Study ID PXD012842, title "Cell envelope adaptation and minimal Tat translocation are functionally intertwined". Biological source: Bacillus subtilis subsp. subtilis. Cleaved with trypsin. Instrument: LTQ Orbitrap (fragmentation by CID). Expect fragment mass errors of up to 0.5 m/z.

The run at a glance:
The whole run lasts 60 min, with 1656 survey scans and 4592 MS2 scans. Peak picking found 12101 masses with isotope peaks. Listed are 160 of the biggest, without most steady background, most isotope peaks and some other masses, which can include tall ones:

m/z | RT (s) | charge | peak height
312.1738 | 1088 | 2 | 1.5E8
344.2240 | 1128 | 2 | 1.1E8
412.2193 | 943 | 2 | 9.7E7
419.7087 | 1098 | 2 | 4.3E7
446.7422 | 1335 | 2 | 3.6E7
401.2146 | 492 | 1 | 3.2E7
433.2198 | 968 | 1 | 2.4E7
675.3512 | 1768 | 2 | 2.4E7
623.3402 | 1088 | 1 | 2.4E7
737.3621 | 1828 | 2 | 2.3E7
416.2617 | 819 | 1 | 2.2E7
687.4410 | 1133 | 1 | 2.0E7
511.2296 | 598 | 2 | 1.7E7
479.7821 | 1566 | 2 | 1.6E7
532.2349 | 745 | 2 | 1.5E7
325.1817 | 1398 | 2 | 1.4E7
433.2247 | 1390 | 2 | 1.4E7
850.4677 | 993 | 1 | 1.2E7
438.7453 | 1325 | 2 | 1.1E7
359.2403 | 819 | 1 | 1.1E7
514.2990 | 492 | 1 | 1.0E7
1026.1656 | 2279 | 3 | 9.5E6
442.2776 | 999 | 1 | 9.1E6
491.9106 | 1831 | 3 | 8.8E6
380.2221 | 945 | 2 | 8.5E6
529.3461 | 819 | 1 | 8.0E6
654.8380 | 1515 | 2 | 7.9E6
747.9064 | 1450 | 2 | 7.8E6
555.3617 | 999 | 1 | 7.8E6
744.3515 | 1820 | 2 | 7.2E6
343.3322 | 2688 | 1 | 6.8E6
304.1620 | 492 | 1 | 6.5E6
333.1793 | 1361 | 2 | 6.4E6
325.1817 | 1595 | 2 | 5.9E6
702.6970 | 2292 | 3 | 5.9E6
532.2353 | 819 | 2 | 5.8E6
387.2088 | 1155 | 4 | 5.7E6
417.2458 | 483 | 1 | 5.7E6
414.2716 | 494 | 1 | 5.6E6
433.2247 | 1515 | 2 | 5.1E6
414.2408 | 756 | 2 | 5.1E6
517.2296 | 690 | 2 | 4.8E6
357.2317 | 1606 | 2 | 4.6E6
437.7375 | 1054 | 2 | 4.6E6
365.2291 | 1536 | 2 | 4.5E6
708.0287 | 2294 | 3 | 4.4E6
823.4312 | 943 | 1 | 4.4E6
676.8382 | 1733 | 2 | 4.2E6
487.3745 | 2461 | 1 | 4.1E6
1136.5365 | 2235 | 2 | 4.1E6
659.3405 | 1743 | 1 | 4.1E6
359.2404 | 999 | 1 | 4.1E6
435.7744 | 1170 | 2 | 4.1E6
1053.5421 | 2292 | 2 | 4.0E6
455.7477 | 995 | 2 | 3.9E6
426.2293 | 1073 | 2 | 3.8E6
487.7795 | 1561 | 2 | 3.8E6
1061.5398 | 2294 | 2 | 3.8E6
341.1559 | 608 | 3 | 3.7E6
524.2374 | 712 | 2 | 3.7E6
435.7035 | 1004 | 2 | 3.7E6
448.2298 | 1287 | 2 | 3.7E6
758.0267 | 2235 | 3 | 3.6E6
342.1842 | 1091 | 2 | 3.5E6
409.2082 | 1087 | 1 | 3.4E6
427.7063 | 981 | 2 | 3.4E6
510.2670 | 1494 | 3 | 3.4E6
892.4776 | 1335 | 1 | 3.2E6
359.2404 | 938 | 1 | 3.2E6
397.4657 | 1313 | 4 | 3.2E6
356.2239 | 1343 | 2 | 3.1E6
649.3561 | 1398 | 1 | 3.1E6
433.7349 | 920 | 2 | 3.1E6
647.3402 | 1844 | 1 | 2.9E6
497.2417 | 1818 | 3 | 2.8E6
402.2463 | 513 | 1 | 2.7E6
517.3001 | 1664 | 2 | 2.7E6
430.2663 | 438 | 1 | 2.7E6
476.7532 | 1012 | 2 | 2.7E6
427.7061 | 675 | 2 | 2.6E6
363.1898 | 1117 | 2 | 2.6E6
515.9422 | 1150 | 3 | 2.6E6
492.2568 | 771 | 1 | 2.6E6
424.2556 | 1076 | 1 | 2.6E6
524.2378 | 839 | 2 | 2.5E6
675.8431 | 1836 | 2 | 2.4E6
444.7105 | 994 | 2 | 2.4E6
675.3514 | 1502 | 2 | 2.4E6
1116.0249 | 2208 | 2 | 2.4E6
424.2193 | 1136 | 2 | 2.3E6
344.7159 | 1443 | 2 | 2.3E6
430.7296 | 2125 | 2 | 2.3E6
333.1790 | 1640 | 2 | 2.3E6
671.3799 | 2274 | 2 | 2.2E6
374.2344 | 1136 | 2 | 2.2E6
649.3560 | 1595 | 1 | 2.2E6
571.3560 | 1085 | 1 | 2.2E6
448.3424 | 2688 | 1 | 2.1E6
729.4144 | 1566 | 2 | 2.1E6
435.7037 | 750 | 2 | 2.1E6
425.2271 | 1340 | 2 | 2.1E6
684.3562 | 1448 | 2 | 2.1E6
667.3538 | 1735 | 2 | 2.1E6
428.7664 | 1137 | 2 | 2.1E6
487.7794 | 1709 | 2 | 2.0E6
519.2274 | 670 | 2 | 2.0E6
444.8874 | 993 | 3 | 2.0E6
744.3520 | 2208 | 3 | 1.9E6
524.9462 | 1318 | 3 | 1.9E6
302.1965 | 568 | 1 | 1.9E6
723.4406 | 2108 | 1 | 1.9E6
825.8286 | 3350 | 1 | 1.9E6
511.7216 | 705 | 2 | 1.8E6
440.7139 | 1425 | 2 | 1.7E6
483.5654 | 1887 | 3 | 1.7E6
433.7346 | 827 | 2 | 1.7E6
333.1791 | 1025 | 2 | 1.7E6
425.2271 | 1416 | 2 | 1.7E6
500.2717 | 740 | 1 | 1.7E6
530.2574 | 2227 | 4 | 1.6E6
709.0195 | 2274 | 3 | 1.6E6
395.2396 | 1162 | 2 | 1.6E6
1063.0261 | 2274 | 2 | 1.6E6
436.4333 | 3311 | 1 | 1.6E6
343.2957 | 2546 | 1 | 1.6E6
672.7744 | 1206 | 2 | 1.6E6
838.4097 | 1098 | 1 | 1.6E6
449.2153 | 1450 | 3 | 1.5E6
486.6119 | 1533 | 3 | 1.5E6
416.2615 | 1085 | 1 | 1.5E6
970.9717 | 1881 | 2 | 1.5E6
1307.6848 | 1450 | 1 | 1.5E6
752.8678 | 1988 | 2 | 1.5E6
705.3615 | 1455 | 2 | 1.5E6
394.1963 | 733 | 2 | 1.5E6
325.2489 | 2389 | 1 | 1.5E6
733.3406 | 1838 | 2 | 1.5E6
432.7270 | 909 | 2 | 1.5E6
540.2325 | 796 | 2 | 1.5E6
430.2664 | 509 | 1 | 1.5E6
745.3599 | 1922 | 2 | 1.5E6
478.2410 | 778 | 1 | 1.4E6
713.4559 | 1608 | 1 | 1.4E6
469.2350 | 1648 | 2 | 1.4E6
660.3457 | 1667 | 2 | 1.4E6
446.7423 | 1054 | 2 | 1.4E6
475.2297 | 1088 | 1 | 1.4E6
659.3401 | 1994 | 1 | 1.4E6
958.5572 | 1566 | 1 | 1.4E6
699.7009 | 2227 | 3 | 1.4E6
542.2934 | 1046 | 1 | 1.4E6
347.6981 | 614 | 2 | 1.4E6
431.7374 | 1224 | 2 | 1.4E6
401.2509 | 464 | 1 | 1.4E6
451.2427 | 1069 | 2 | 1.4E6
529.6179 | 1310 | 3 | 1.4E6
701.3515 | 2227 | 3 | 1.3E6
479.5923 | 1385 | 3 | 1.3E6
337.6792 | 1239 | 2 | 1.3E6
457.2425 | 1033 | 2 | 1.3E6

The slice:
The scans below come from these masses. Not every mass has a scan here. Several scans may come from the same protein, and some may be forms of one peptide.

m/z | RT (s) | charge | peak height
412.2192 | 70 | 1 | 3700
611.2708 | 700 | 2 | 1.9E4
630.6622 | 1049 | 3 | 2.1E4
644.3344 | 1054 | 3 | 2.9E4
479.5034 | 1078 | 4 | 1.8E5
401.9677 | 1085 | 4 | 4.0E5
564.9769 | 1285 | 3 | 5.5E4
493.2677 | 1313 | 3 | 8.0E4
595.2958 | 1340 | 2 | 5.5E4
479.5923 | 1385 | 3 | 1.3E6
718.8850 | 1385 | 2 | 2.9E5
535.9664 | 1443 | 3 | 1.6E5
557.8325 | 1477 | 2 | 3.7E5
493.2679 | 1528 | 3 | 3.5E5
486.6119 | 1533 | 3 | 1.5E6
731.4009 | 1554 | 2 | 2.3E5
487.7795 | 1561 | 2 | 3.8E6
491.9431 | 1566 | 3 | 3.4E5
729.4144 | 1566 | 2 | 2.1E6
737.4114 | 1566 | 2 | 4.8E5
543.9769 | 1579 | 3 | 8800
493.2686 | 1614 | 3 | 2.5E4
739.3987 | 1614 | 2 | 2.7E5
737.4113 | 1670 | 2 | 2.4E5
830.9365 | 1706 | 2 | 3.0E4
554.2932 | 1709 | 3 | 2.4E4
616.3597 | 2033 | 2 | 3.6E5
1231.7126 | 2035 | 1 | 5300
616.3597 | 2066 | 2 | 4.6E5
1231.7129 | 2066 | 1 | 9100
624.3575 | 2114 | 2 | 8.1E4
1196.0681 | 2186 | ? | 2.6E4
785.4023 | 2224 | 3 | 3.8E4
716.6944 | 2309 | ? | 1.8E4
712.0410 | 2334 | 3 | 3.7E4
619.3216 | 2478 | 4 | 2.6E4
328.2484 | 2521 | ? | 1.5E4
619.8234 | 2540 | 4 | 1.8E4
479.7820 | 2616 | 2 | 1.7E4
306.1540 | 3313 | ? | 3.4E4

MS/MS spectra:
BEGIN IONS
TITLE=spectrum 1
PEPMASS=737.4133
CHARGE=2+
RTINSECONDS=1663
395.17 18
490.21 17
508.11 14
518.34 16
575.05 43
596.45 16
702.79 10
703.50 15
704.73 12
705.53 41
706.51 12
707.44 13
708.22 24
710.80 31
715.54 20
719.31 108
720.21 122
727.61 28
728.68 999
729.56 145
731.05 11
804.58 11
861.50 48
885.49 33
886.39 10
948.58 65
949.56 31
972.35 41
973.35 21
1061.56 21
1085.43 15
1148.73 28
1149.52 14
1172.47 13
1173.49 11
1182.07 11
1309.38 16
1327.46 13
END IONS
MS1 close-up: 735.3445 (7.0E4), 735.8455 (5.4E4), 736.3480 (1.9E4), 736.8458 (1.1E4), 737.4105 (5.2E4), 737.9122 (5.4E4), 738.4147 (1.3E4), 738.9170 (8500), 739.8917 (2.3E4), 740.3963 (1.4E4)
Identified fragments: y4 = 518.34 | y8 = 861.50 | y9 +S = 948.58 | y10 +L = 1061.56 | y11 +S = 1148.73 | y11^2+ = 575.05 | parent-H2O^2+ = 728.68 | y9 iso1 = 949.56
Sequence: [Acetyl]-LGISLSGTGKELEK (80%)

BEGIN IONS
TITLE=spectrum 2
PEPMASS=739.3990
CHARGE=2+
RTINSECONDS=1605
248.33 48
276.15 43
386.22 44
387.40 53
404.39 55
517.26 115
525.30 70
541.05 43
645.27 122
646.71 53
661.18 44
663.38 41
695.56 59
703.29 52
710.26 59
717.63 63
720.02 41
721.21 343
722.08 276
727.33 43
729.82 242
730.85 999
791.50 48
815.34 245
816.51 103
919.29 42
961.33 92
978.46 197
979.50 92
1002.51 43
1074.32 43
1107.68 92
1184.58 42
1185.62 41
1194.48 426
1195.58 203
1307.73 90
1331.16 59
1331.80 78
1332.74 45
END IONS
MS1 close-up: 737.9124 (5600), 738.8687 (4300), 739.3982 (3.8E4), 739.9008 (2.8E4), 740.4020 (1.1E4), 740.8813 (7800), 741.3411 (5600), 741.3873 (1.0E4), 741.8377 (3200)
Identified fragments: y2 +EK = 276.15 | y3 +Q = 404.39 | y4 +L = 517.26 | y8 = 978.46 | y9 +E = 1107.68 | y10 +S = 1194.48 | y11 +L = 1307.73 | b5 = 663.38 | b8 +GLQ = 961.33 | b11 +LQE = 1331.80 | y3-H2O = 386.22 | b6-NH3 = 703.29 | b10-H2O = 1184.58 | y5 or b5-H2O = 645.27 | y7 or b7-H2O = 815.34 | y8 iso1 = 979.50 | y10 iso1 = 1195.58 | b11 iso1 = 1332.74
Sequence: [Acetyl]-KLSEYGLQLQEK (90%)

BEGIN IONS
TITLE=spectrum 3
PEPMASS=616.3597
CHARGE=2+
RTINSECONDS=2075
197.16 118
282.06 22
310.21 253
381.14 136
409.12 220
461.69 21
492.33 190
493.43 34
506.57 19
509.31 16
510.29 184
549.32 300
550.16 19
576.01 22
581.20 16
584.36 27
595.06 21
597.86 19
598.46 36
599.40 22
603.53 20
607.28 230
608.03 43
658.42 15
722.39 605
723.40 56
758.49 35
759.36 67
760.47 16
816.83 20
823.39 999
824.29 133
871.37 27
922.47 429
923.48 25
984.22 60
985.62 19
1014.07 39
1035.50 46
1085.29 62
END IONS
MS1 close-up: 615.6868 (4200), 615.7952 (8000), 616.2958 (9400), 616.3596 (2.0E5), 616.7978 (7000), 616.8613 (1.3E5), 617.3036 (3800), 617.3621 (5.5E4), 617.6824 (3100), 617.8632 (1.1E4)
Identified fragments: y6 = 722.39 | y7 +T = 823.39 | y8 +V = 922.47 | y8^2+ = 461.69 | y9 +I = 1035.50 | b2 +[Delta:H(2)C(2)]-LG = 197.16 | b3 +I = 310.21 | b4 +V = 409.12 | b5 +T = 510.29 | b5-H2O = 492.33 | a3 = 282.06 | a4 = 381.14 | b5-H2O iso1 = 493.43 | y6 iso1 = 723.40 | y7 iso1 = 824.29 | y8 iso1 = 923.48
Sequence: [Delta:H(2)C(2)]-LGIVTPM[Oxidation]FLAK (85%)

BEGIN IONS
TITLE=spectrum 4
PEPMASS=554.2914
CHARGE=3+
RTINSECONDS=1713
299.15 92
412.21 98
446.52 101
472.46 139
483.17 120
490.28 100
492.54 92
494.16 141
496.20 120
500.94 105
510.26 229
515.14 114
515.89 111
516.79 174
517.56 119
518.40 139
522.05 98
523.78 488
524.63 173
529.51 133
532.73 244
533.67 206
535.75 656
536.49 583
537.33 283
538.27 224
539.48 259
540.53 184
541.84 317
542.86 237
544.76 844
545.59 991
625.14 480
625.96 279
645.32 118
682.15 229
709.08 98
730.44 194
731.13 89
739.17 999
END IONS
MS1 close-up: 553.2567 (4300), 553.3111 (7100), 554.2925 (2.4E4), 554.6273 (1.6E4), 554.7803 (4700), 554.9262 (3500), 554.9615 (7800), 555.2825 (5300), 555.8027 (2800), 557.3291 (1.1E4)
Identified fragments: y11^2+ = 625.14 | y12^2+ +I = 682.15 | y13^2+ +N = 739.17 | b3 +[Delta:H(2)C(2)]-SAN = 299.15 | b5 +IA = 483.17 | b10^2+ = 529.51 | b4 or b8^2+ = 412.21
Sequence: [Delta:H(2)C(2)]-SANIALINYADGEKR (25%)

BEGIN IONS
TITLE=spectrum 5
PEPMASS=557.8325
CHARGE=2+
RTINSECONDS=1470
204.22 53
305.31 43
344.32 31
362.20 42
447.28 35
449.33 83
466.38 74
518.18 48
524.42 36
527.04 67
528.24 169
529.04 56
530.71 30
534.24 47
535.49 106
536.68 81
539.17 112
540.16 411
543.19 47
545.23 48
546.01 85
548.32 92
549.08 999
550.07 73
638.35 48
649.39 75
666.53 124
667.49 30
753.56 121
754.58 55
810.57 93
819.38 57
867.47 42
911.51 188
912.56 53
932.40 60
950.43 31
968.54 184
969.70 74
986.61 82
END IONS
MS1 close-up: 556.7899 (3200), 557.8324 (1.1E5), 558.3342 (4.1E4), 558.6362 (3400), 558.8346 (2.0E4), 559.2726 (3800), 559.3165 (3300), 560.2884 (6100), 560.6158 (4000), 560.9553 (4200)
Identified fragments: y2 +GK = 204.22 | y3 +T = 305.31 | y4 +G = 362.20 | y9 = 819.38 | b4 = 466.38 | b6 +SL = 666.53 | b7 +S = 753.56 | b8 +G = 810.57 | b9 +T = 911.51 | b10 +G = 968.54 | y4-H2O = 344.32 | b5-H2O = 535.49 | y5 or b4-NH3 = 449.33 | parent-H2O^2+ = 549.08 | b6 iso1 = 667.49 | b7 iso1 = 754.58 | b9 iso1 = 912.56 | b10 iso1 = 969.70
Sequence: [Delta:H(2)C(2)]-RLGISLSGTGK (85%)

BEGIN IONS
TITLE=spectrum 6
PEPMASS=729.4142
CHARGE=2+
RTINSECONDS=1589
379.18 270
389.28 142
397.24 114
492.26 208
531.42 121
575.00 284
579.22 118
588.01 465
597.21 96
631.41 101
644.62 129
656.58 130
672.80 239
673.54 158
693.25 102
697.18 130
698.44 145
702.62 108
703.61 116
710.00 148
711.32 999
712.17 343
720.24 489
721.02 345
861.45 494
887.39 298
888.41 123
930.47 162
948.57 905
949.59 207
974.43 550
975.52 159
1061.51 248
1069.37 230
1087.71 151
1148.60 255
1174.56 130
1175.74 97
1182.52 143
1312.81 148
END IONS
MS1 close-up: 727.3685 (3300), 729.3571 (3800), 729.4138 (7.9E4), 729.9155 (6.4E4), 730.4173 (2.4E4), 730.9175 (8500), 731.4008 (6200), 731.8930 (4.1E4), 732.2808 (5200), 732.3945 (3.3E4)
Identified fragments: y3 +LEK = 389.28 | y8 = 861.45 | y9 +S = 948.57 | y10 +L = 1061.51 | y10^2+ = 531.42 | y11 +S = 1148.60 | y11^2+ = 575.00 | y12^2+ +I = 631.41 | b4 = 397.24 | b6 +LS = 597.21 | b11 = 1069.37 | b12 +L = 1182.52 | b13^2+ +E = 656.58 | y9-H2O = 930.47 | b4-H2O = 379.18 | b5-H2O = 492.26 | b6-H2O = 579.22 | parent-H2O^2+ = 720.24 | y9 iso1 = 949.59
Sequence: [Delta:H(2)C(2)]-LGISLSGTGKELEK (55%)

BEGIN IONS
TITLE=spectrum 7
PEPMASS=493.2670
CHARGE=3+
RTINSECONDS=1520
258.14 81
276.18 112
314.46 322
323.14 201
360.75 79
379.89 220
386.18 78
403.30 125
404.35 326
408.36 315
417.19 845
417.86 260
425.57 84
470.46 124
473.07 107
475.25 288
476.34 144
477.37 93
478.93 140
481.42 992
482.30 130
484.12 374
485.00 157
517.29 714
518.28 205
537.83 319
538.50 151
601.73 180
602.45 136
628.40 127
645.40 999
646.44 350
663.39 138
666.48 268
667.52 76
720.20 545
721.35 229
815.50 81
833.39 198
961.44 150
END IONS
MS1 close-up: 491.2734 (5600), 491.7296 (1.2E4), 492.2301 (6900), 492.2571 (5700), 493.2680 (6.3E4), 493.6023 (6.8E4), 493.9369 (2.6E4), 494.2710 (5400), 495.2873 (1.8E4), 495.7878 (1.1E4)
The same neutral mass as scan 2, at another charge. The peaks in common include scan 2's b5, b8, y2, y3 and y4.
Identified fragments: y2 +EK = 276.18 | y3 +Q = 404.35 | y4 +L = 517.29 | y5 +Q = 645.40 | y6^2+ +L = 379.89 | y7 +G = 815.50 | y7^2+ = 408.36 | b5 = 663.39 | b6 +G = 720.20 | b6^2+ = 360.75 | b7 +L = 833.39 | b7^2+ = 417.19 | b8 +Q = 961.44 | b8^2+ = 481.42 | b9^2+ +L = 537.83 | b10^2+ +Q = 601.73 | b11^2+ +E = 666.48 | y2-H2O = 258.14 | y3-H2O = 386.18 | y5-NH3 = 628.40 | y5^2+ or b5-H2O^2+ = 323.14 | y4 iso1 = 518.28 | y5 iso1 = 646.44 | b6 iso1 = 721.35
Sequence: [Acetyl]-KLSEYGLQLQEK (80%)

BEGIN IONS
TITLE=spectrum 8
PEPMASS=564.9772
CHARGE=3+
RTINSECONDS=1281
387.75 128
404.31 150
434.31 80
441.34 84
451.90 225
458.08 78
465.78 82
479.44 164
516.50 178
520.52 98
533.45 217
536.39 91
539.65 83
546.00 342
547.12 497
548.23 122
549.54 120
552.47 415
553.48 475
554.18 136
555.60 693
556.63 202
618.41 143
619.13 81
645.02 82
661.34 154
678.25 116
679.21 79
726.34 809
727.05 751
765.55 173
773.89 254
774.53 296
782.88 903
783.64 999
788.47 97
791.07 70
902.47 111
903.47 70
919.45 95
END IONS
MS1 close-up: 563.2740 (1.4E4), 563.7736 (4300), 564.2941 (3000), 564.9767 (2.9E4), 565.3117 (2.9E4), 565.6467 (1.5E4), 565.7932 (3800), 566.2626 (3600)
Identified fragments: y3 +KQ[Deamidated]K = 404.31 | y4 +E = 533.45 | y5 +Q = 661.34 | y6 +L = 774.53 | y7 +Q = 902.47 | y10^2+ +YGL = 618.41 | y12^2+ +SE = 726.34 | y13^2+ +L = 782.88 | b4 = 458.08 | b6 +YG = 678.25 | b8 +LQ = 919.45 | b4-NH3 = 441.34 | b13^2+ or y13-H2O^2+ = 773.89 | y7 iso1 = 903.47
Sequence: KLSEYGLQLQEKQ[Deamidated]K (98%)

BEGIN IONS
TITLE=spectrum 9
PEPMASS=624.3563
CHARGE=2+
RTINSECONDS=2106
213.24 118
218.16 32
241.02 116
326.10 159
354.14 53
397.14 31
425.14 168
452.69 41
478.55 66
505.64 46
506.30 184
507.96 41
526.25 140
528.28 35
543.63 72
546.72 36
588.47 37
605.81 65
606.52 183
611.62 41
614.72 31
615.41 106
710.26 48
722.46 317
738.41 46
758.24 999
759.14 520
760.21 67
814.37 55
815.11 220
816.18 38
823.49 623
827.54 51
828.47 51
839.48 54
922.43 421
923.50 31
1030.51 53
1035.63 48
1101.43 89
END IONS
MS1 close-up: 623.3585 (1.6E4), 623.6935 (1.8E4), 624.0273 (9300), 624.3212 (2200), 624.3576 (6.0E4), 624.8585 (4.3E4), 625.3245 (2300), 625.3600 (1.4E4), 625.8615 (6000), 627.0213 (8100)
Relative to scan 3, this peptide measures about 15.99 Da heavier. Recurring here: that scan's y6, y7, y8 and y9. Moved by the same mass: scan 3's b2 to 213.24, b3 to 326.10, b4 to 425.14, b5 to 526.25.
Identified fragments: y2 +AK = 218.16 | y6 = 722.46 | y7 +T = 823.49 | y8 +V = 922.43 | y9 +I = 1035.63 | y10^2+ +G = 546.72 | b2 +[Acetyl]-LG = 213.24 | b3 +I = 326.10 | b4 +V = 425.14 | b5 +T = 526.25 | b9 = 1030.51 | b10 +A = 1101.43 | a4 = 397.14 | parent-H2O^2+ = 615.41 | y8 iso1 = 923.50
Sequence: [Acetyl]-LGIVTPM[Oxidation]FLAK (85%)

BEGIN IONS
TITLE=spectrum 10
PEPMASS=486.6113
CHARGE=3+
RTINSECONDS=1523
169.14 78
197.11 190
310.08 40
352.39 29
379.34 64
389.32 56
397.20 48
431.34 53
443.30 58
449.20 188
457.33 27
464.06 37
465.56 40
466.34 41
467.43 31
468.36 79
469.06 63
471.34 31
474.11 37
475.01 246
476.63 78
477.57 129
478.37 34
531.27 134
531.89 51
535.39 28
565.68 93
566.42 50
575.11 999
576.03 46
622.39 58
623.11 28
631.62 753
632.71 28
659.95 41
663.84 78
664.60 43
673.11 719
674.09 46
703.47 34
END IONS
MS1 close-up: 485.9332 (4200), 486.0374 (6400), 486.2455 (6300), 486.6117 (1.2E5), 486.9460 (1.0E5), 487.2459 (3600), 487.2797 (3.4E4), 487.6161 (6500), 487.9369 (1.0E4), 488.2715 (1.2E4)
Identified fragments: y3 +LEK = 389.32 | y6 +GKE = 703.47 | y8^2+ +GT = 431.34 | y9^2+ +S = 475.01 | y10^2+ +L = 531.27 | y11^2+ +S = 575.11 | y12^2+ +I = 631.62 | y13^2+ +G = 659.95 | b2 +[Delta:H(2)C(2)]-LG = 197.11 | b3 +I = 310.08 | b4 +S = 397.20 | b11^2+ = 535.39 | y11-H2O^2+ = 565.68 | a2 = 169.14
Sequence: [Delta:H(2)C(2)]-LGISLSGTGKELEK (80%)

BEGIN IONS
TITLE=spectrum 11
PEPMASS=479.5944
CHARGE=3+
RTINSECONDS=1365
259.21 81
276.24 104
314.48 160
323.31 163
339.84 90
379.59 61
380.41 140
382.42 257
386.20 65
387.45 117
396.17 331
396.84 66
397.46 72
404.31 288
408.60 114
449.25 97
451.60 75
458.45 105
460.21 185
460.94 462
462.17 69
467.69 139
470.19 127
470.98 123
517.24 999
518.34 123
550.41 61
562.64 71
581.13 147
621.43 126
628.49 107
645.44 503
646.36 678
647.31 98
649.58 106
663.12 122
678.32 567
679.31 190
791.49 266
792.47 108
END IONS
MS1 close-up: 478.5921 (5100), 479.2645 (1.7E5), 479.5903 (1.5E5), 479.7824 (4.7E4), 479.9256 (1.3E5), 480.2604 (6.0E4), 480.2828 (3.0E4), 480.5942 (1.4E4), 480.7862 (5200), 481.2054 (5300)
Compared with scan 8, the neutral mass is about 256.15 Da lighter. Shared peaks include scan 8's b4 and b6. Shifted by that mass: scan 8's y7 to 646.36 (y5 here).
Identified fragments: y2 +EK = 276.24 | y3 +Q = 404.31 | y4 +L = 517.24 | y5 +Q[Deamidated] = 646.36 | y6^2+ +L = 380.41 | b4 = 458.45 | b5 +Y = 621.43 | b6 +G = 678.32 | b6^2+ = 339.84 | b7 +L = 791.49 | b7^2+ = 396.17 | b8^2+ +Q[Deamidated] = 460.94 | y3-H2O = 386.20 | y2-NH3 or y4^2+ = 259.21 | y4 iso1 = 518.34 | y5 iso1 = 647.31 | b6 iso1 = 679.31 | b7 iso1 = 792.47
Sequence: KLSEYGLQ[Deamidated]LQEK (75%); else KLSEYGLQLQEK selected as M+1 (20%)
Deamidation and a 13C precursor both add about 1 Da.

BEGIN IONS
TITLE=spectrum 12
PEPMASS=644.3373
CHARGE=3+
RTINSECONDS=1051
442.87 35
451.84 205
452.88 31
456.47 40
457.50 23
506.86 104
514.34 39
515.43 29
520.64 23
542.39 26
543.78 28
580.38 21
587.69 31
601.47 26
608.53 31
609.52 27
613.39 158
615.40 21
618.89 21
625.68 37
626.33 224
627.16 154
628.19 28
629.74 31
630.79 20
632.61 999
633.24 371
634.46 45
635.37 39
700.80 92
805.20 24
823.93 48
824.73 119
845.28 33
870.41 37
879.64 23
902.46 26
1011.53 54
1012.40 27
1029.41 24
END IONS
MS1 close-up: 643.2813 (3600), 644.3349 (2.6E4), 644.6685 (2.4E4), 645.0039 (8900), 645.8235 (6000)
Identified fragments: y5 = 514.34 | y9 = 902.46 | y9^2+ = 451.84 | y15^2+ = 823.93 | b4 = 542.39 | b8 = 1029.41 | y6-H2O = 633.24 | b8-H2O = 1011.53 | b12-H2O^2+ or b12-NH3^2+ = 700.80 | b8-H2O iso1 = 1012.40
Sequence: [Acetyl]-ELEKRPYAPGPHGPGQR (35%)

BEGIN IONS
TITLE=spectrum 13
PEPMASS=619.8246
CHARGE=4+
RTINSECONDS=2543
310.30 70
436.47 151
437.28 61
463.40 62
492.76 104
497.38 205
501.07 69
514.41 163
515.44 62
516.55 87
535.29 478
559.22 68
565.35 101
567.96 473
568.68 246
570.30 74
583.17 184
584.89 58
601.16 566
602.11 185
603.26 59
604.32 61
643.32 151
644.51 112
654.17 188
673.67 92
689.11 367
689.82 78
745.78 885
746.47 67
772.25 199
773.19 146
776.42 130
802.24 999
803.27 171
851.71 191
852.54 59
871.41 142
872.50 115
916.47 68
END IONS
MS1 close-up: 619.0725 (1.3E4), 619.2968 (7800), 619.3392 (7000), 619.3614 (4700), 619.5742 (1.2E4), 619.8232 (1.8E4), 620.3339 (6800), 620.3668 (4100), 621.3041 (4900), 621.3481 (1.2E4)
Identified fragments: y4 = 514.41 | y5 +E = 643.32 | y6 +E = 772.25 | y7 +V = 871.41 | y7^2+ = 436.47 | y8^2+ +I = 492.76 | b12^2+ = 689.11 | b13^2+ +L = 745.78 | b14^2+ +I = 802.24 | b14^3+ = 535.29 | b15^2+ +V = 851.71 | b15^3+ = 567.96 | b17^3+ +EE = 654.17 | b13^3+ or y4-NH3 = 497.38 | y4 iso1 = 515.44
Sequence: KVVFESHASDIYLIVEEGFYK selected as M+3 (99%)

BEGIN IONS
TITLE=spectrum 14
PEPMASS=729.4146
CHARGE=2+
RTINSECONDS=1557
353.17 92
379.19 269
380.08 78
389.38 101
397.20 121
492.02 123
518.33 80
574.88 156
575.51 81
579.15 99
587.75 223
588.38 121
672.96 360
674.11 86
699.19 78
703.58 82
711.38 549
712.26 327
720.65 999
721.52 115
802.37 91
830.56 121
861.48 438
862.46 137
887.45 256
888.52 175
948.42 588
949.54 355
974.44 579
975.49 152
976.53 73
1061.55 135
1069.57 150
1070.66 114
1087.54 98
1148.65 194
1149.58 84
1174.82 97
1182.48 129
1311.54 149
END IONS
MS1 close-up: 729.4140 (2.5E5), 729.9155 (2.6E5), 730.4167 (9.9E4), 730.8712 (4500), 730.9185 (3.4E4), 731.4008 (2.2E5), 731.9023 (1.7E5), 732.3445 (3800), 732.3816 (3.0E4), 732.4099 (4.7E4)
Identified fragments: y3 +LEK = 389.38 | y4 +E = 518.33 | y8 = 861.48 | y9 +S = 948.42 | y10 +L = 1061.55 | y11 +S = 1148.65 | y11^2+ = 574.88 | b4 = 397.20 | b11 = 1069.57 | b13 +LE = 1311.54 | b4-H2O = 379.19 | parent-H2O^2+ = 720.65 | b4-H2O iso1 = 380.08 | y8 iso1 = 862.46 | y9 iso1 = 949.54 | b11 iso1 = 1070.66 | y11 iso1 = 1149.58
Sequence: [Delta:H(2)C(2)]-LGISLSGTGKELEK (30%)

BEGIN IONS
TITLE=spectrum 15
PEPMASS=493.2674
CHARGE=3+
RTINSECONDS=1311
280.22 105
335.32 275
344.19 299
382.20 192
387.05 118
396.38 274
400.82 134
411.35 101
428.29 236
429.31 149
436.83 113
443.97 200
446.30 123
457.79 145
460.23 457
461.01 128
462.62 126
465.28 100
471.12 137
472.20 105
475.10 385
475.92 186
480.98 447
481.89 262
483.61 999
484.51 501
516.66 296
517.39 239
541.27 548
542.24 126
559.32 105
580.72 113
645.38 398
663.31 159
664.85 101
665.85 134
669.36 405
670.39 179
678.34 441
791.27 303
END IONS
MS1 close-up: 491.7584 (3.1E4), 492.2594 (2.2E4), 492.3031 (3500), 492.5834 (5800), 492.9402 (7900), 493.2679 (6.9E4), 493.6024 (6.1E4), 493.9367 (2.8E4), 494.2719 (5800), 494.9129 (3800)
Identified fragments: none
Sequence: unknown

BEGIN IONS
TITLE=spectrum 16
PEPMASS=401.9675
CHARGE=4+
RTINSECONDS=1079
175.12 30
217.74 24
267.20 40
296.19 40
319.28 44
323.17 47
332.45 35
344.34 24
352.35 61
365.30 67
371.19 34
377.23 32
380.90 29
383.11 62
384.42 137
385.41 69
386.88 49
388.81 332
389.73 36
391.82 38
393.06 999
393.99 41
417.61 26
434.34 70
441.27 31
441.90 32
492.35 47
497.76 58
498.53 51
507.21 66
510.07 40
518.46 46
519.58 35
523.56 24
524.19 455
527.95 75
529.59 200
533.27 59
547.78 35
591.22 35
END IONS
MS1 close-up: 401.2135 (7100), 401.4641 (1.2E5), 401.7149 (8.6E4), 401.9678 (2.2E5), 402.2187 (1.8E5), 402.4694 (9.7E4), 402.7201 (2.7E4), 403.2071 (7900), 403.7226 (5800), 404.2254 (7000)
Identified fragments: none
Sequence: unknown

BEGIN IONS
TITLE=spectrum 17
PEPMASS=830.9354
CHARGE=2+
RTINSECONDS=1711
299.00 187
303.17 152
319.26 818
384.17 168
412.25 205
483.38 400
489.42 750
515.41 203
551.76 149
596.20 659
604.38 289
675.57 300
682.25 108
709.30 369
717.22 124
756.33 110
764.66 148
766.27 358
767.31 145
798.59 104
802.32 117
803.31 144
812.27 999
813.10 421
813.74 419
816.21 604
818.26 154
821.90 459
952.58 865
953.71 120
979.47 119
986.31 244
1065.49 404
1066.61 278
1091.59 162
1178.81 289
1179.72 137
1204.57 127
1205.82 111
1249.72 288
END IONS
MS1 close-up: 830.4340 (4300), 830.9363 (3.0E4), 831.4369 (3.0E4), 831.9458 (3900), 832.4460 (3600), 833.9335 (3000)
Identified fragments: y2 +KR = 303.17 | y4 +GE = 489.42 | y5 +D = 604.38 | y6 +A = 675.57 | y8 +NY = 952.58 | y9 +I = 1065.49 | y10 +L = 1178.81 | y11 +A = 1249.72 | y12^2+ +I = 682.25 | b3 +[Delta:H(2)C(2)]-SAN = 299.00 | b4 +I = 412.25 | b5 +A = 483.38 | b6 +L = 596.20 | b7 +I = 709.30 | a4 = 384.17 | parent-H2O^2+ = 821.90 | y8 iso1 = 953.71 | y9 iso1 = 1066.61 | y10 iso1 = 1179.72
Sequence: [Delta:H(2)C(2)]-SANIALINYADGEKR (90%)

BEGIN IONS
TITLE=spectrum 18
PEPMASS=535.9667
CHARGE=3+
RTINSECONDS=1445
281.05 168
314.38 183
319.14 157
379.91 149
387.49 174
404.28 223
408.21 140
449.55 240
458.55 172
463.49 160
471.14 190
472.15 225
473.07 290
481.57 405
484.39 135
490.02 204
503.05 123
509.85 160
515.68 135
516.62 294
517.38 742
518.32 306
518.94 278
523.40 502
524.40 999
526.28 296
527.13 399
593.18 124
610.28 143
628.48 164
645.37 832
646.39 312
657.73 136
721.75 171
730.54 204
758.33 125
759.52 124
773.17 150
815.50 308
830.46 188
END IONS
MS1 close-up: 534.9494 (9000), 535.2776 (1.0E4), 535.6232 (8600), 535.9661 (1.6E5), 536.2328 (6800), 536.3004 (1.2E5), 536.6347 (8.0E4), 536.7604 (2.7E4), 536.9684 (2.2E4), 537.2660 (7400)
Identified fragments: y3 +QEK = 404.28 | y4 +L = 517.38 | y5 +Q = 645.37 | y6 +L = 758.33 | y6^2+ = 379.91 | y7 +G = 815.50 | y7^2+ = 408.21 | y8^2+ +Y = 490.02 | b5 = 628.48 | b8^2+ +YGL = 481.57 | b12^2+ = 730.54 | y4 iso1 = 518.32 | y5 iso1 = 646.39
Sequence: [Acetyl]-KKLSEYGLQLQEK (75%); else K[Acetyl]KLSEYGLQLQEK (5%)
Same sequence; the site is what is uncertain.

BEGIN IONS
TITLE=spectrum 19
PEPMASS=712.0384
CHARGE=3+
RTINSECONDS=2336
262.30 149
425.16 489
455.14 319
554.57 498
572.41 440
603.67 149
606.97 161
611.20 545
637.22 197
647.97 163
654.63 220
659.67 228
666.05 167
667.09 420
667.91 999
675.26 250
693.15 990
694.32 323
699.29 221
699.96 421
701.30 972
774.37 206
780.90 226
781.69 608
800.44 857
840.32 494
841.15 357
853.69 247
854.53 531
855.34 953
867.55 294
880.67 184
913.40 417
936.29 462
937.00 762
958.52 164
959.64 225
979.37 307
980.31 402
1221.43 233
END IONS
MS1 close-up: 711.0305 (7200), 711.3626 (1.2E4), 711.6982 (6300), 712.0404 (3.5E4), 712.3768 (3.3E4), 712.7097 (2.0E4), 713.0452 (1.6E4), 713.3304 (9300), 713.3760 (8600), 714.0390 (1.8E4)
Identified fragments: none
Sequence: unknown

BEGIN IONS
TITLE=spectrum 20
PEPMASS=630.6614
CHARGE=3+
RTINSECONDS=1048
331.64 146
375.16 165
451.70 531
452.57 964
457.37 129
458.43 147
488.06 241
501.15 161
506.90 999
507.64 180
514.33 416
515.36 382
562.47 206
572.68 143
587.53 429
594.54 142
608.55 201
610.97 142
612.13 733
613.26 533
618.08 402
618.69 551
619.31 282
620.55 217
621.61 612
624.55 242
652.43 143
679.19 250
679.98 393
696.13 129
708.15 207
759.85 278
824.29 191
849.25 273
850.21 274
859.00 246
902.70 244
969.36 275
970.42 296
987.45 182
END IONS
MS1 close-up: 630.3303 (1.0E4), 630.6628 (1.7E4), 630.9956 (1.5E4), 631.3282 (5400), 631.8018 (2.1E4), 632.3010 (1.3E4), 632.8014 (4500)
Identified fragments: y4 = 458.43 | y6 +HG = 652.43 | y9^2+ +PGP = 452.57 | y10^2+ +A = 488.06 | y12^2+ +PY = 618.08 | y13^2+ +R = 696.13 | y14^2+ +K = 759.85 | y14^3+ = 506.90 | y15^2+ +E = 824.29 | b8 = 987.45 | b10-H2O^2+ = 562.47 | b11-H2O^2+ = 610.97
Sequence: ELEKRPYAPGPHGPGQ[Deamidated]R (75%)

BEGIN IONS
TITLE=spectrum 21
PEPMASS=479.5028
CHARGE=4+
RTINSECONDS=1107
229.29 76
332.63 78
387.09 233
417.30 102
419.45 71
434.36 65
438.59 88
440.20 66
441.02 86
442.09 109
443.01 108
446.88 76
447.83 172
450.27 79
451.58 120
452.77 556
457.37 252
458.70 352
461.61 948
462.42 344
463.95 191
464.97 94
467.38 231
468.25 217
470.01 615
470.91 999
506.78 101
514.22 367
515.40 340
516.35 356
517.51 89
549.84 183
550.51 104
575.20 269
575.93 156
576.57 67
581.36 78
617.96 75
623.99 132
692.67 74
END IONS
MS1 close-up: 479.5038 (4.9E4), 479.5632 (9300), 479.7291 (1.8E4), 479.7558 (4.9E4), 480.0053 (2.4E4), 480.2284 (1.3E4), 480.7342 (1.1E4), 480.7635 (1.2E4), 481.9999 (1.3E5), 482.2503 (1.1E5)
Identified fragments: none
Sequence: no peptide assigned

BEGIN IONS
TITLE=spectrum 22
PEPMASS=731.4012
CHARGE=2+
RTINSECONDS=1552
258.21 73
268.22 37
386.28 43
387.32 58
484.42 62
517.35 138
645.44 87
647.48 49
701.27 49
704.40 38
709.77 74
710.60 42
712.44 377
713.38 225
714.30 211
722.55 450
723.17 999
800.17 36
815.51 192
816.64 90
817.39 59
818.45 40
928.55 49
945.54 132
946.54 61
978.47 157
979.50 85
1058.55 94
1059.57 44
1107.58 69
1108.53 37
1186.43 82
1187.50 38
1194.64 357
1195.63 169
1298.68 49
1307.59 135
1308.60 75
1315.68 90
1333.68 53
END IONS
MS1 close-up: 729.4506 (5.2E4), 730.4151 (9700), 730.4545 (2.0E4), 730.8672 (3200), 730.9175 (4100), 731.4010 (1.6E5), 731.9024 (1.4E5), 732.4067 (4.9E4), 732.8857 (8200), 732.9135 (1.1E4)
Relative to scan 2, the neutral mass is about 16.00 Da lighter. The peaks in common include scan 2's y4, y8, y9, y10 and y11. Moved by the same mass: that scan's b5 to 647.48, b8 to 945.54, b11 to 1315.68.
Identified fragments: y4 = 517.35 | y5 +Q = 645.44 | y7 +GL = 815.51 | y8 +Y = 978.47 | y9 +E = 1107.58 | y10 +S = 1194.64 | y11 +L = 1307.59 | b2 +[Delta:H(2)C(2)]-KL = 268.22 | b4 +SE = 484.42 | b5 +Y = 647.48 | b6 +G = 704.40 | b8 +LQ = 945.54 | b9 +L = 1058.55 | b11 +QE = 1315.68 | y2-H2O = 258.21 | y3-H2O = 386.28 | y3-NH3 = 387.32 | b8-NH3 = 928.55 | b11-NH3 = 1298.68 | parent-H2O^2+ = 722.55 | y7 iso1 = 816.64 | b8 iso1 = 946.54 | y8 iso1 = 979.50 | b9 iso1 = 1059.57 | y9 iso1 = 1108.53 | y10 iso1 = 1195.63 | y11 iso1 = 1308.60
Sequence: [Delta:H(2)C(2)]-KLSEYGLQLQEK (80%)

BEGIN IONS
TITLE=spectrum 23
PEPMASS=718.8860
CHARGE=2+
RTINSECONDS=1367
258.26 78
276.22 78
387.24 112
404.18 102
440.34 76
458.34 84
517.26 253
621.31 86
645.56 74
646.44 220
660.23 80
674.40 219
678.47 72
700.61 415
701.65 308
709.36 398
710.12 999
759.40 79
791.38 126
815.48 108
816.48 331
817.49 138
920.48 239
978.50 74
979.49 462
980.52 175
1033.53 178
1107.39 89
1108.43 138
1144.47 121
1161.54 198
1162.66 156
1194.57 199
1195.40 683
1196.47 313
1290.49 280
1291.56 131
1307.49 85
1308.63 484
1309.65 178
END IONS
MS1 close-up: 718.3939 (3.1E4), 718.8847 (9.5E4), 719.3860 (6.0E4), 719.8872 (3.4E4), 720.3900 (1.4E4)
Against scan 2, this peptide measures about 41.03 Da lighter. Shared peaks include scan 2's y2, y3 and y4. Moved by the same mass: scan 2's b8 to 920.48, b11 to 1290.49.
Identified fragments: y2 +EK = 276.22 | y3 +Q = 404.18 | y4 +L = 517.26 | y6 +LQ[Deamidated] = 759.40 | y7 +G = 816.48 | y8 +Y = 979.49 | y9 +E = 1108.43 | y10 +S = 1195.40 | y11 +L = 1308.63 | b4 = 458.34 | b5 +Y = 621.31 | b6 +G = 678.47 | b7 +L = 791.38 | b8 +Q[Deamidated] = 920.48 | b9 +L = 1033.53 | b10 +Q = 1161.54 | b11 +E = 1290.49 | y2-H2O = 258.26 | b4-H2O = 440.34 | b6-H2O = 660.23 | b10-NH3 = 1144.47 | y3-NH3 or b7-H2O^2+ = 387.24 | parent-H2O^2+ = 710.12 | y7 iso1 = 817.49 | y8 iso1 = 980.52 | b10 iso1 = 1162.66 | y10 iso1 = 1196.47 | y11 iso1 = 1309.65
Sequence: KLSEYGLQ[Deamidated]LQEK (99%)

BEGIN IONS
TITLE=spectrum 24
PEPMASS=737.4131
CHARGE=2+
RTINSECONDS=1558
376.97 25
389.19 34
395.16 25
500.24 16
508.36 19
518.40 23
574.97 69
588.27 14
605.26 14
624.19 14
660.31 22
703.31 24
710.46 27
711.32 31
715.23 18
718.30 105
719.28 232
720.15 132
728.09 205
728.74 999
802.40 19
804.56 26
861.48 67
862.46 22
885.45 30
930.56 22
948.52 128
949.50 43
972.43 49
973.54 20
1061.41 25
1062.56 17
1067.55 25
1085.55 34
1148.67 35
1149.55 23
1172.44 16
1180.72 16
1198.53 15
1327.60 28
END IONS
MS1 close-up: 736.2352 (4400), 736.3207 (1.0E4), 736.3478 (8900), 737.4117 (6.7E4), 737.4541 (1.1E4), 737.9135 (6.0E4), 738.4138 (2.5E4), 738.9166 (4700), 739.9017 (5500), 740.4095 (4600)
Identified fragments: y3 +LEK = 389.19 | y4 +E = 518.40 | y6 +GK = 703.31 | y7 +T = 804.56 | y8 +G = 861.48 | y9 +S = 948.52 | y10 +L = 1061.41 | y11 +S = 1148.67 | y11^2+ = 574.97 | b11 = 1085.55 | b13 +LE = 1327.60 | y9-H2O = 930.56 | b4-H2O = 395.16 | b5-H2O = 508.36 | b11-H2O = 1067.55 | b12-H2O = 1180.72 | parent-H2O^2+ = 728.74 | y8 iso1 = 862.46 | y9 iso1 = 949.50 | y10 iso1 = 1062.56 | y11 iso1 = 1149.55
Sequence: [Acetyl]-LGISLSGTGKELEK (85%)

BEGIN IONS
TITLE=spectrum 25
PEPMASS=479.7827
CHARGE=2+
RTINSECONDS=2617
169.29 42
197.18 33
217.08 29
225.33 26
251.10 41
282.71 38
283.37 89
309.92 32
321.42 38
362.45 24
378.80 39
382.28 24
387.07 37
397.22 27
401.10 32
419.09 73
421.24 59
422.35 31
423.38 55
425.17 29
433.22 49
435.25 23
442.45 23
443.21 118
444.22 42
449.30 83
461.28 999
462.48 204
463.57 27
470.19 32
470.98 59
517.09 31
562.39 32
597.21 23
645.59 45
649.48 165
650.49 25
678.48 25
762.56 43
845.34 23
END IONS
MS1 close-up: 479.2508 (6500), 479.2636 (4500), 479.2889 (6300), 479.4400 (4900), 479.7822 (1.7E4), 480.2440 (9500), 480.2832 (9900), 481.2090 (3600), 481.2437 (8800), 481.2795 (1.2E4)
Identified fragments: none
Sequence: not identified

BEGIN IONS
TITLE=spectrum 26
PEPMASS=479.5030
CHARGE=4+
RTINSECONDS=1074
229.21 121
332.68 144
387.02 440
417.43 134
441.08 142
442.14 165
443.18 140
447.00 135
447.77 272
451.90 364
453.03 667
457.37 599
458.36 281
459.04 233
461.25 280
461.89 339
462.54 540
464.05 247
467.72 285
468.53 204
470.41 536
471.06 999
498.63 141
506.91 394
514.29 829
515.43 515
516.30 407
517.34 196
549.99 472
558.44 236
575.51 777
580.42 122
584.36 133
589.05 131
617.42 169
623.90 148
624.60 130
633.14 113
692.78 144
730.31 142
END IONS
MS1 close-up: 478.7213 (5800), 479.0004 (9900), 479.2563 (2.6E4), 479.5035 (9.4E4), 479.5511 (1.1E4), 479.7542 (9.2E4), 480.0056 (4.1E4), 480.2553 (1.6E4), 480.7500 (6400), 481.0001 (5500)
Identified fragments: y4 = 457.37 | y4^2+ = 229.21 | y5 +G = 514.29 | y9^2+ = 451.90 | y12^2+ +PYA = 617.42 | y13^3+ +R = 464.05 | y15^3+ +EK = 549.99 | b10^2+ = 584.36 | b11-H2O^2+ = 623.90 | y7-H2O or b13^2+ = 730.31
Sequence: [Delta:H(2)C(2)]-ELEKRPYAPGPHGPGQR (55%)

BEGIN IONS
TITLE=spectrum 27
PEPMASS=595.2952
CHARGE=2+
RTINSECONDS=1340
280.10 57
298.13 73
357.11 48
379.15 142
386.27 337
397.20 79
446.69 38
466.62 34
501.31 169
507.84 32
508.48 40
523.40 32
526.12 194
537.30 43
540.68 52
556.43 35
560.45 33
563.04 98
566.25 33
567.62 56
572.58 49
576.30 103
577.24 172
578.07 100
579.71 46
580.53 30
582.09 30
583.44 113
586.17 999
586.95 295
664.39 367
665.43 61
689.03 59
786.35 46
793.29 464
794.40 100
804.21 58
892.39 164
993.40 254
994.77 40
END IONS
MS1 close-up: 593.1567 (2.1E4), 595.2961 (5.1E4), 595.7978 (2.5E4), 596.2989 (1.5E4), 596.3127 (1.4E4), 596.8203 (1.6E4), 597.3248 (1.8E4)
Identified fragments: y3 +PNR = 386.27 | y4 +D = 501.31 | y5 +Y = 664.39 | y6 +E = 793.29 | y7 +V = 892.39 | y7^2+ = 446.69 | y8 +T = 993.40 | b3 +[Delta:H(2)C(2)]-VAT = 298.13 | b4 +V = 397.20 | b5 +E = 526.12 | b7 +YD = 804.21 | b3-H2O = 280.10 | b4-H2O = 379.15 | b7-H2O = 786.35 | parent-H2O^2+ = 586.17 | y5 iso1 = 665.43 | y6 iso1 = 794.40
Sequence: [Delta:H(2)C(2)]-VATVEYDPNR (85%)

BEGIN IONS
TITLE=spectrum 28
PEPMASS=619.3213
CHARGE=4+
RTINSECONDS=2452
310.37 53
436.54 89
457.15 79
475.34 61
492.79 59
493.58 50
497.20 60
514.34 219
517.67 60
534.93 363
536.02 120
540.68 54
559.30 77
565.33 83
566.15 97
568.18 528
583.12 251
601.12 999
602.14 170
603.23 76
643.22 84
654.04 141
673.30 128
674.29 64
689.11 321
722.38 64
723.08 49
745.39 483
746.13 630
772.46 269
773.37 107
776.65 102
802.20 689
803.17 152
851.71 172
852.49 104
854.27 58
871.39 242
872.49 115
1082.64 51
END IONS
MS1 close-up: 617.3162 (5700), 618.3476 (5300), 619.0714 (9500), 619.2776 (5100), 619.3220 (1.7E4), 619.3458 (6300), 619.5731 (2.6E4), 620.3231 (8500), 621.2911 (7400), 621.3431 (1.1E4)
Identified fragments: y3 +FYK = 457.15 | y4 +G = 514.34 | y5 +E = 643.22 | y6 +E = 772.46 | y7 +V = 871.39 | y7^2+ = 436.54 | y8^2+ +I = 492.79 | b12^2+ = 689.11 | b14^2+ +LI = 802.20 | b14^3+ = 534.93 | b15^2+ +V = 851.71 | b15^3+ = 568.18 | b17^3+ +EE = 654.04 | y7-NH3 = 854.27 | b6-NH3 or b18^3+ = 673.30 | b20^3+ or y20-H2O^3+ = 776.65 | y6 iso1 = 773.37 | y7 iso1 = 872.49
Sequence: KVVFESHASDIYLIVEEGFYK selected as M+1 (99%)

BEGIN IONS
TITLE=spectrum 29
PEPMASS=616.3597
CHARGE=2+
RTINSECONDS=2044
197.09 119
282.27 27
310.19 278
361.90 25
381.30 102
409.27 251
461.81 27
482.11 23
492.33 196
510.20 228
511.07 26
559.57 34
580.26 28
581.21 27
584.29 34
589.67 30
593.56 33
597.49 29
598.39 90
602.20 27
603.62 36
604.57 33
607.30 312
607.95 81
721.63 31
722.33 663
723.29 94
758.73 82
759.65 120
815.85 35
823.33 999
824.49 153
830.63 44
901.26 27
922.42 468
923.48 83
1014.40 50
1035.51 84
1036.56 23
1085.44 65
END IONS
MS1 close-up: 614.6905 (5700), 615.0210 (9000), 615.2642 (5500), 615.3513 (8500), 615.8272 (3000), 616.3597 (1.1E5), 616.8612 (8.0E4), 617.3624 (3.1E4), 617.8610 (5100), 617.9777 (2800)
The same precursor as scan 3. The peaks in common include scan 3's b3, b4, b5, y6, y7, y8, y8^2+ and y9.
Identified fragments: y6 = 722.33 | y7 +T = 823.33 | y8 +V = 922.42 | y8^2+ = 461.81 | y9 +I = 1035.51 | b2 +[Delta:H(2)C(2)]-LG = 197.09 | b3 +I = 310.19 | b4 +V = 409.27 | b5 +T = 510.20 | b8 +PM[Oxidation]F = 901.26 | b9 +L = 1014.40 | b10 +A = 1085.44 | b5-H2O = 492.33 | a3 = 282.27 | a4 = 381.30 | b5 iso1 = 511.07 | y6 iso1 = 723.29 | y7 iso1 = 824.49 | y8 iso1 = 923.48 | y9 iso1 = 1036.56
Sequence: [Delta:H(2)C(2)]-LGIVTPM[Oxidation]FLAK (85%)

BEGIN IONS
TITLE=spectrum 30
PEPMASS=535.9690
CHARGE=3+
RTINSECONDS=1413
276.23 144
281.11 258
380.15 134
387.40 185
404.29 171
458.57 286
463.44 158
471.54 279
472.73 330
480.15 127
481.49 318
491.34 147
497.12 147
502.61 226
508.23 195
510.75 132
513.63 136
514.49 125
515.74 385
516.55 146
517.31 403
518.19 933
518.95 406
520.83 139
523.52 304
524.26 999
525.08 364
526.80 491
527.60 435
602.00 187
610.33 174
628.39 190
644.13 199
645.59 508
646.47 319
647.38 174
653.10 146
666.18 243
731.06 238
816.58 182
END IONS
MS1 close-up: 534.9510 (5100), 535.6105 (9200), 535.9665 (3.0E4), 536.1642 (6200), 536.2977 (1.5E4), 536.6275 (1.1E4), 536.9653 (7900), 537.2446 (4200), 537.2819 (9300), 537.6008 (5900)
Against scan 2, the neutral mass is about 128.10 Da heavier. Shared peaks include that scan's y2, y3 and y4.
Identified fragments: y2 +EK = 276.23 | y3 +Q = 404.29 | y4 +L = 517.31 | y6^2+ +LQ = 380.15 | b5 = 628.39 | b8^2+ +YGL = 481.49 | b10^2+ +QL = 602.00 | b11^2+ +Q = 666.18 | b5-H2O = 610.33 | y5 or y11-H2O^2+ = 645.59
Sequence: [Acetyl]-KKLSEYGLQLQEK (60%)

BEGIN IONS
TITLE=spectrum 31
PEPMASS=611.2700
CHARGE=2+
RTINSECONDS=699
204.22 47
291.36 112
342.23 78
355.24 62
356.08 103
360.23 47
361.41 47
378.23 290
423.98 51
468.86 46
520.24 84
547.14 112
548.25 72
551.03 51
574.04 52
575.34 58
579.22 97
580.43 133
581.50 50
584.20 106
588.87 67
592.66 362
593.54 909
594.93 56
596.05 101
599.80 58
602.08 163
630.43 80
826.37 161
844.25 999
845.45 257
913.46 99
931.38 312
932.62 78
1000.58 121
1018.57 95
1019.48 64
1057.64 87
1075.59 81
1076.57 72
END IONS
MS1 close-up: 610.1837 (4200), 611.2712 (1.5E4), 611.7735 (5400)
Identified fragments: y2 +GQ = 204.22 | y3 +S = 291.36 | y4 +S = 378.23 | y6 +DV = 592.66 | y11^2+ = 547.14 | b6 = 630.43 | b8 +DV = 844.25 | b9 +S = 931.38 | b10 +S = 1018.57 | b11 +G = 1075.59 | y4-H2O = 360.23 | y6-NH3 = 575.34 | b4-NH3 = 342.23 | b8-H2O = 826.37 | b9-H2O = 913.46 | b10-H2O = 1000.58 | b11-H2O = 1057.64 | b8 iso1 = 845.45 | b10 iso1 = 1019.48
Sequence: [Acetyl]-SSAADRDVSSGQ (85%)

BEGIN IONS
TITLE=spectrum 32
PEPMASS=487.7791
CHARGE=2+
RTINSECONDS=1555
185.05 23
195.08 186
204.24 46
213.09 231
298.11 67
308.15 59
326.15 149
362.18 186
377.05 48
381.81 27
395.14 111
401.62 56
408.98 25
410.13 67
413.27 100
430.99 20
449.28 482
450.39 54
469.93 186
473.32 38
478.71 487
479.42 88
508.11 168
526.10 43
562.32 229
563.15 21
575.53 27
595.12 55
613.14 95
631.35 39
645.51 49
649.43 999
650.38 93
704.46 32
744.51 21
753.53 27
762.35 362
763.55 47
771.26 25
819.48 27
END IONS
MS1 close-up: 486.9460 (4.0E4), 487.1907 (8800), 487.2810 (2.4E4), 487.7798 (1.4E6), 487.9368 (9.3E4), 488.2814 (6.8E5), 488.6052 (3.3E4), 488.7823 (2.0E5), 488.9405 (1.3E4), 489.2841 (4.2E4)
Compared with scan 24, the neutral mass is about 499.27 Da lighter. Moved by the same mass: scan 24's y6 to 204.24 (y2 here), y8 to 362.18 (y4 here), y9 to 449.28 (y5 here), y10 to 562.32 (y6 here), y11 to 649.43 (y7 here).
Identified fragments: y2 +GK = 204.24 | y4 +GT = 362.18 | y5 +S = 449.28 | y6 +L = 562.32 | y7 +S = 649.43 | y8 +I = 762.35 | y8^2+ = 381.81 | y9 +G = 819.48 | b2 +[Acetyl]-LG = 213.09 | b3 +I = 326.15 | b4 +S = 413.27 | b5 +L = 526.10 | b6 +S = 613.14 | b8 +GT = 771.26 | y7-H2O = 631.35 | y8-H2O = 744.51 | b2-H2O = 195.08 | b3-H2O = 308.15 | b4-H2O = 395.14 | b5-H2O = 508.11 | b8-H2O = 753.53 | a2 = 185.05 | a3 = 298.11 | parent-H2O^2+ = 478.71 | y5 iso1 = 450.39 | y6 iso1 = 563.15 | y7 iso1 = 650.38
Sequence: [Acetyl]-LGISLSGTGK (80%)

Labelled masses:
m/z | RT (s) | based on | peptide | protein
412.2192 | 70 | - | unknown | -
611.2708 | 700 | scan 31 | [Acetyl]-SSAADRDVSSGQ | tatC2
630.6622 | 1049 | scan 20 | ELEKRPYAPGPHGPGQ[Deamidated]R (uncertain) | rpsD, if the peptide is right
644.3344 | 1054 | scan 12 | [Acetyl]-ELEKRPYAPGPHGPGQR (only a guess) | rpsD, if the peptide is right
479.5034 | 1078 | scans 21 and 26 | [Delta:H(2)C(2)]-ELEKRPYAPGPHGPGQR (uncertain) | rpsD, if the peptide is right
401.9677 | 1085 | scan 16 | unknown | -
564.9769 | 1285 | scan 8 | KLSEYGLQLQEKQ[Deamidated]K | rpsD
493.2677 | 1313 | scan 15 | unknown | -
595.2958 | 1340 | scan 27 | [Delta:H(2)C(2)]-VATVEYDPNR | rplB
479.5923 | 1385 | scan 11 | KLSEYGLQ[Deamidated]LQEK (uncertain) | rpsD
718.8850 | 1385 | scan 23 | KLSEYGLQ[Deamidated]LQEK | rpsD
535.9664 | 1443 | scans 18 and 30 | [Acetyl]-KKLSEYGLQLQEK (uncertain) | rpsD, if the peptide is right
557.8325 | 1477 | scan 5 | [Delta:H(2)C(2)]-RLGISLSGTGK | rpsD
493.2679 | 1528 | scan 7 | [Acetyl]-KLSEYGLQLQEK (uncertain) | rpsD, if the peptide is right
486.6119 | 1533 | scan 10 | [Delta:H(2)C(2)]-LGISLSGTGKELEK (uncertain) | rpsD, if the peptide is right
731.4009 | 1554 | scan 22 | [Delta:H(2)C(2)]-KLSEYGLQLQEK (uncertain) | rpsD, if the peptide is right
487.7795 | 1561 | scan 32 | [Acetyl]-LGISLSGTGK (uncertain) | rpsD, if the peptide is right
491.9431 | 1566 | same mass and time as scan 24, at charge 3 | [Acetyl]-LGISLSGTGKELEK | rpsD
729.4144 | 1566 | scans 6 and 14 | [Delta:H(2)C(2)]-LGISLSGTGKELEK (uncertain) | rpsD, if the peptide is right
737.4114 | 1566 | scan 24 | [Acetyl]-LGISLSGTGKELEK | rpsD
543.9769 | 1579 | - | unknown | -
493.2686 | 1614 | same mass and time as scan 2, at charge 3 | [Acetyl]-KLSEYGLQLQEK | rpsD
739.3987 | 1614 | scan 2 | [Acetyl]-KLSEYGLQLQEK | rpsD
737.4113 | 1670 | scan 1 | [Acetyl]-LGISLSGTGKELEK (uncertain) | rpsD, if the peptide is right
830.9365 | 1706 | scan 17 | [Delta:H(2)C(2)]-SANIALINYADGEKR | rplB
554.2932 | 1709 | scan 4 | [Delta:H(2)C(2)]-SANIALINYADGEKR (only a guess) | rplB, if the peptide is right
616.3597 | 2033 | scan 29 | [Delta:H(2)C(2)]-LGIVTPM[Oxidation]FLAK | tatC2
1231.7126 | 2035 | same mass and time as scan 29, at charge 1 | [Delta:H(2)C(2)]-LGIVTPM[Oxidation]FLAK | tatC2
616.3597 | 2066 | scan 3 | [Delta:H(2)C(2)]-LGIVTPM[Oxidation]FLAK | tatC2
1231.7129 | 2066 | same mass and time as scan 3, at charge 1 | [Delta:H(2)C(2)]-LGIVTPM[Oxidation]FLAK | tatC2
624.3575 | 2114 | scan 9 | [Acetyl]-LGIVTPM[Oxidation]FLAK | tatC2
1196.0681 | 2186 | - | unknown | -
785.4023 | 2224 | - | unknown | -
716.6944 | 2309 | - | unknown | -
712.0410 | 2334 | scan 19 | unknown | -
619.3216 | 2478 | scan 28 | KVVFESHASDIYLIVEEGFYK selected as M+1 | rRNA adenine N-6-methyltransferase (A0A1U7PGT0)
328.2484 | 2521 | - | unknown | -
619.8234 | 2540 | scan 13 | KVVFESHASDIYLIVEEGFYK selected as M+3 | rRNA adenine N-6-methyltransferase (A0A1U7PGT0)
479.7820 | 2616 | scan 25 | unknown | -
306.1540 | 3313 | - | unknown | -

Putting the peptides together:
- Scans 2, 5, 8, 11, 23 and 24: 4 peptides of Small ribosomal subunit protein uS4 (rpsD, P21466). These scans cover residues 14-28 and 43-56 of its 200 residues. Scans 1, 6, 7, 10, 12, 14, 18, 20, 22, 26, 30 and 32 may belong here too.
- Scans 3, 9, 29 and 31: 2 peptides of Sec-independent protein translocase protein TatCy (tatC2, O05523). These scans cover residues 181-191 and 243-254 of its 254 residues.
- Scans 17 and 27: 2 peptides of Large ribosomal subunit protein uL2 (rplB, P42919). These scans cover residues 78-102 of its 277 residues. Scan 4 may belong here too.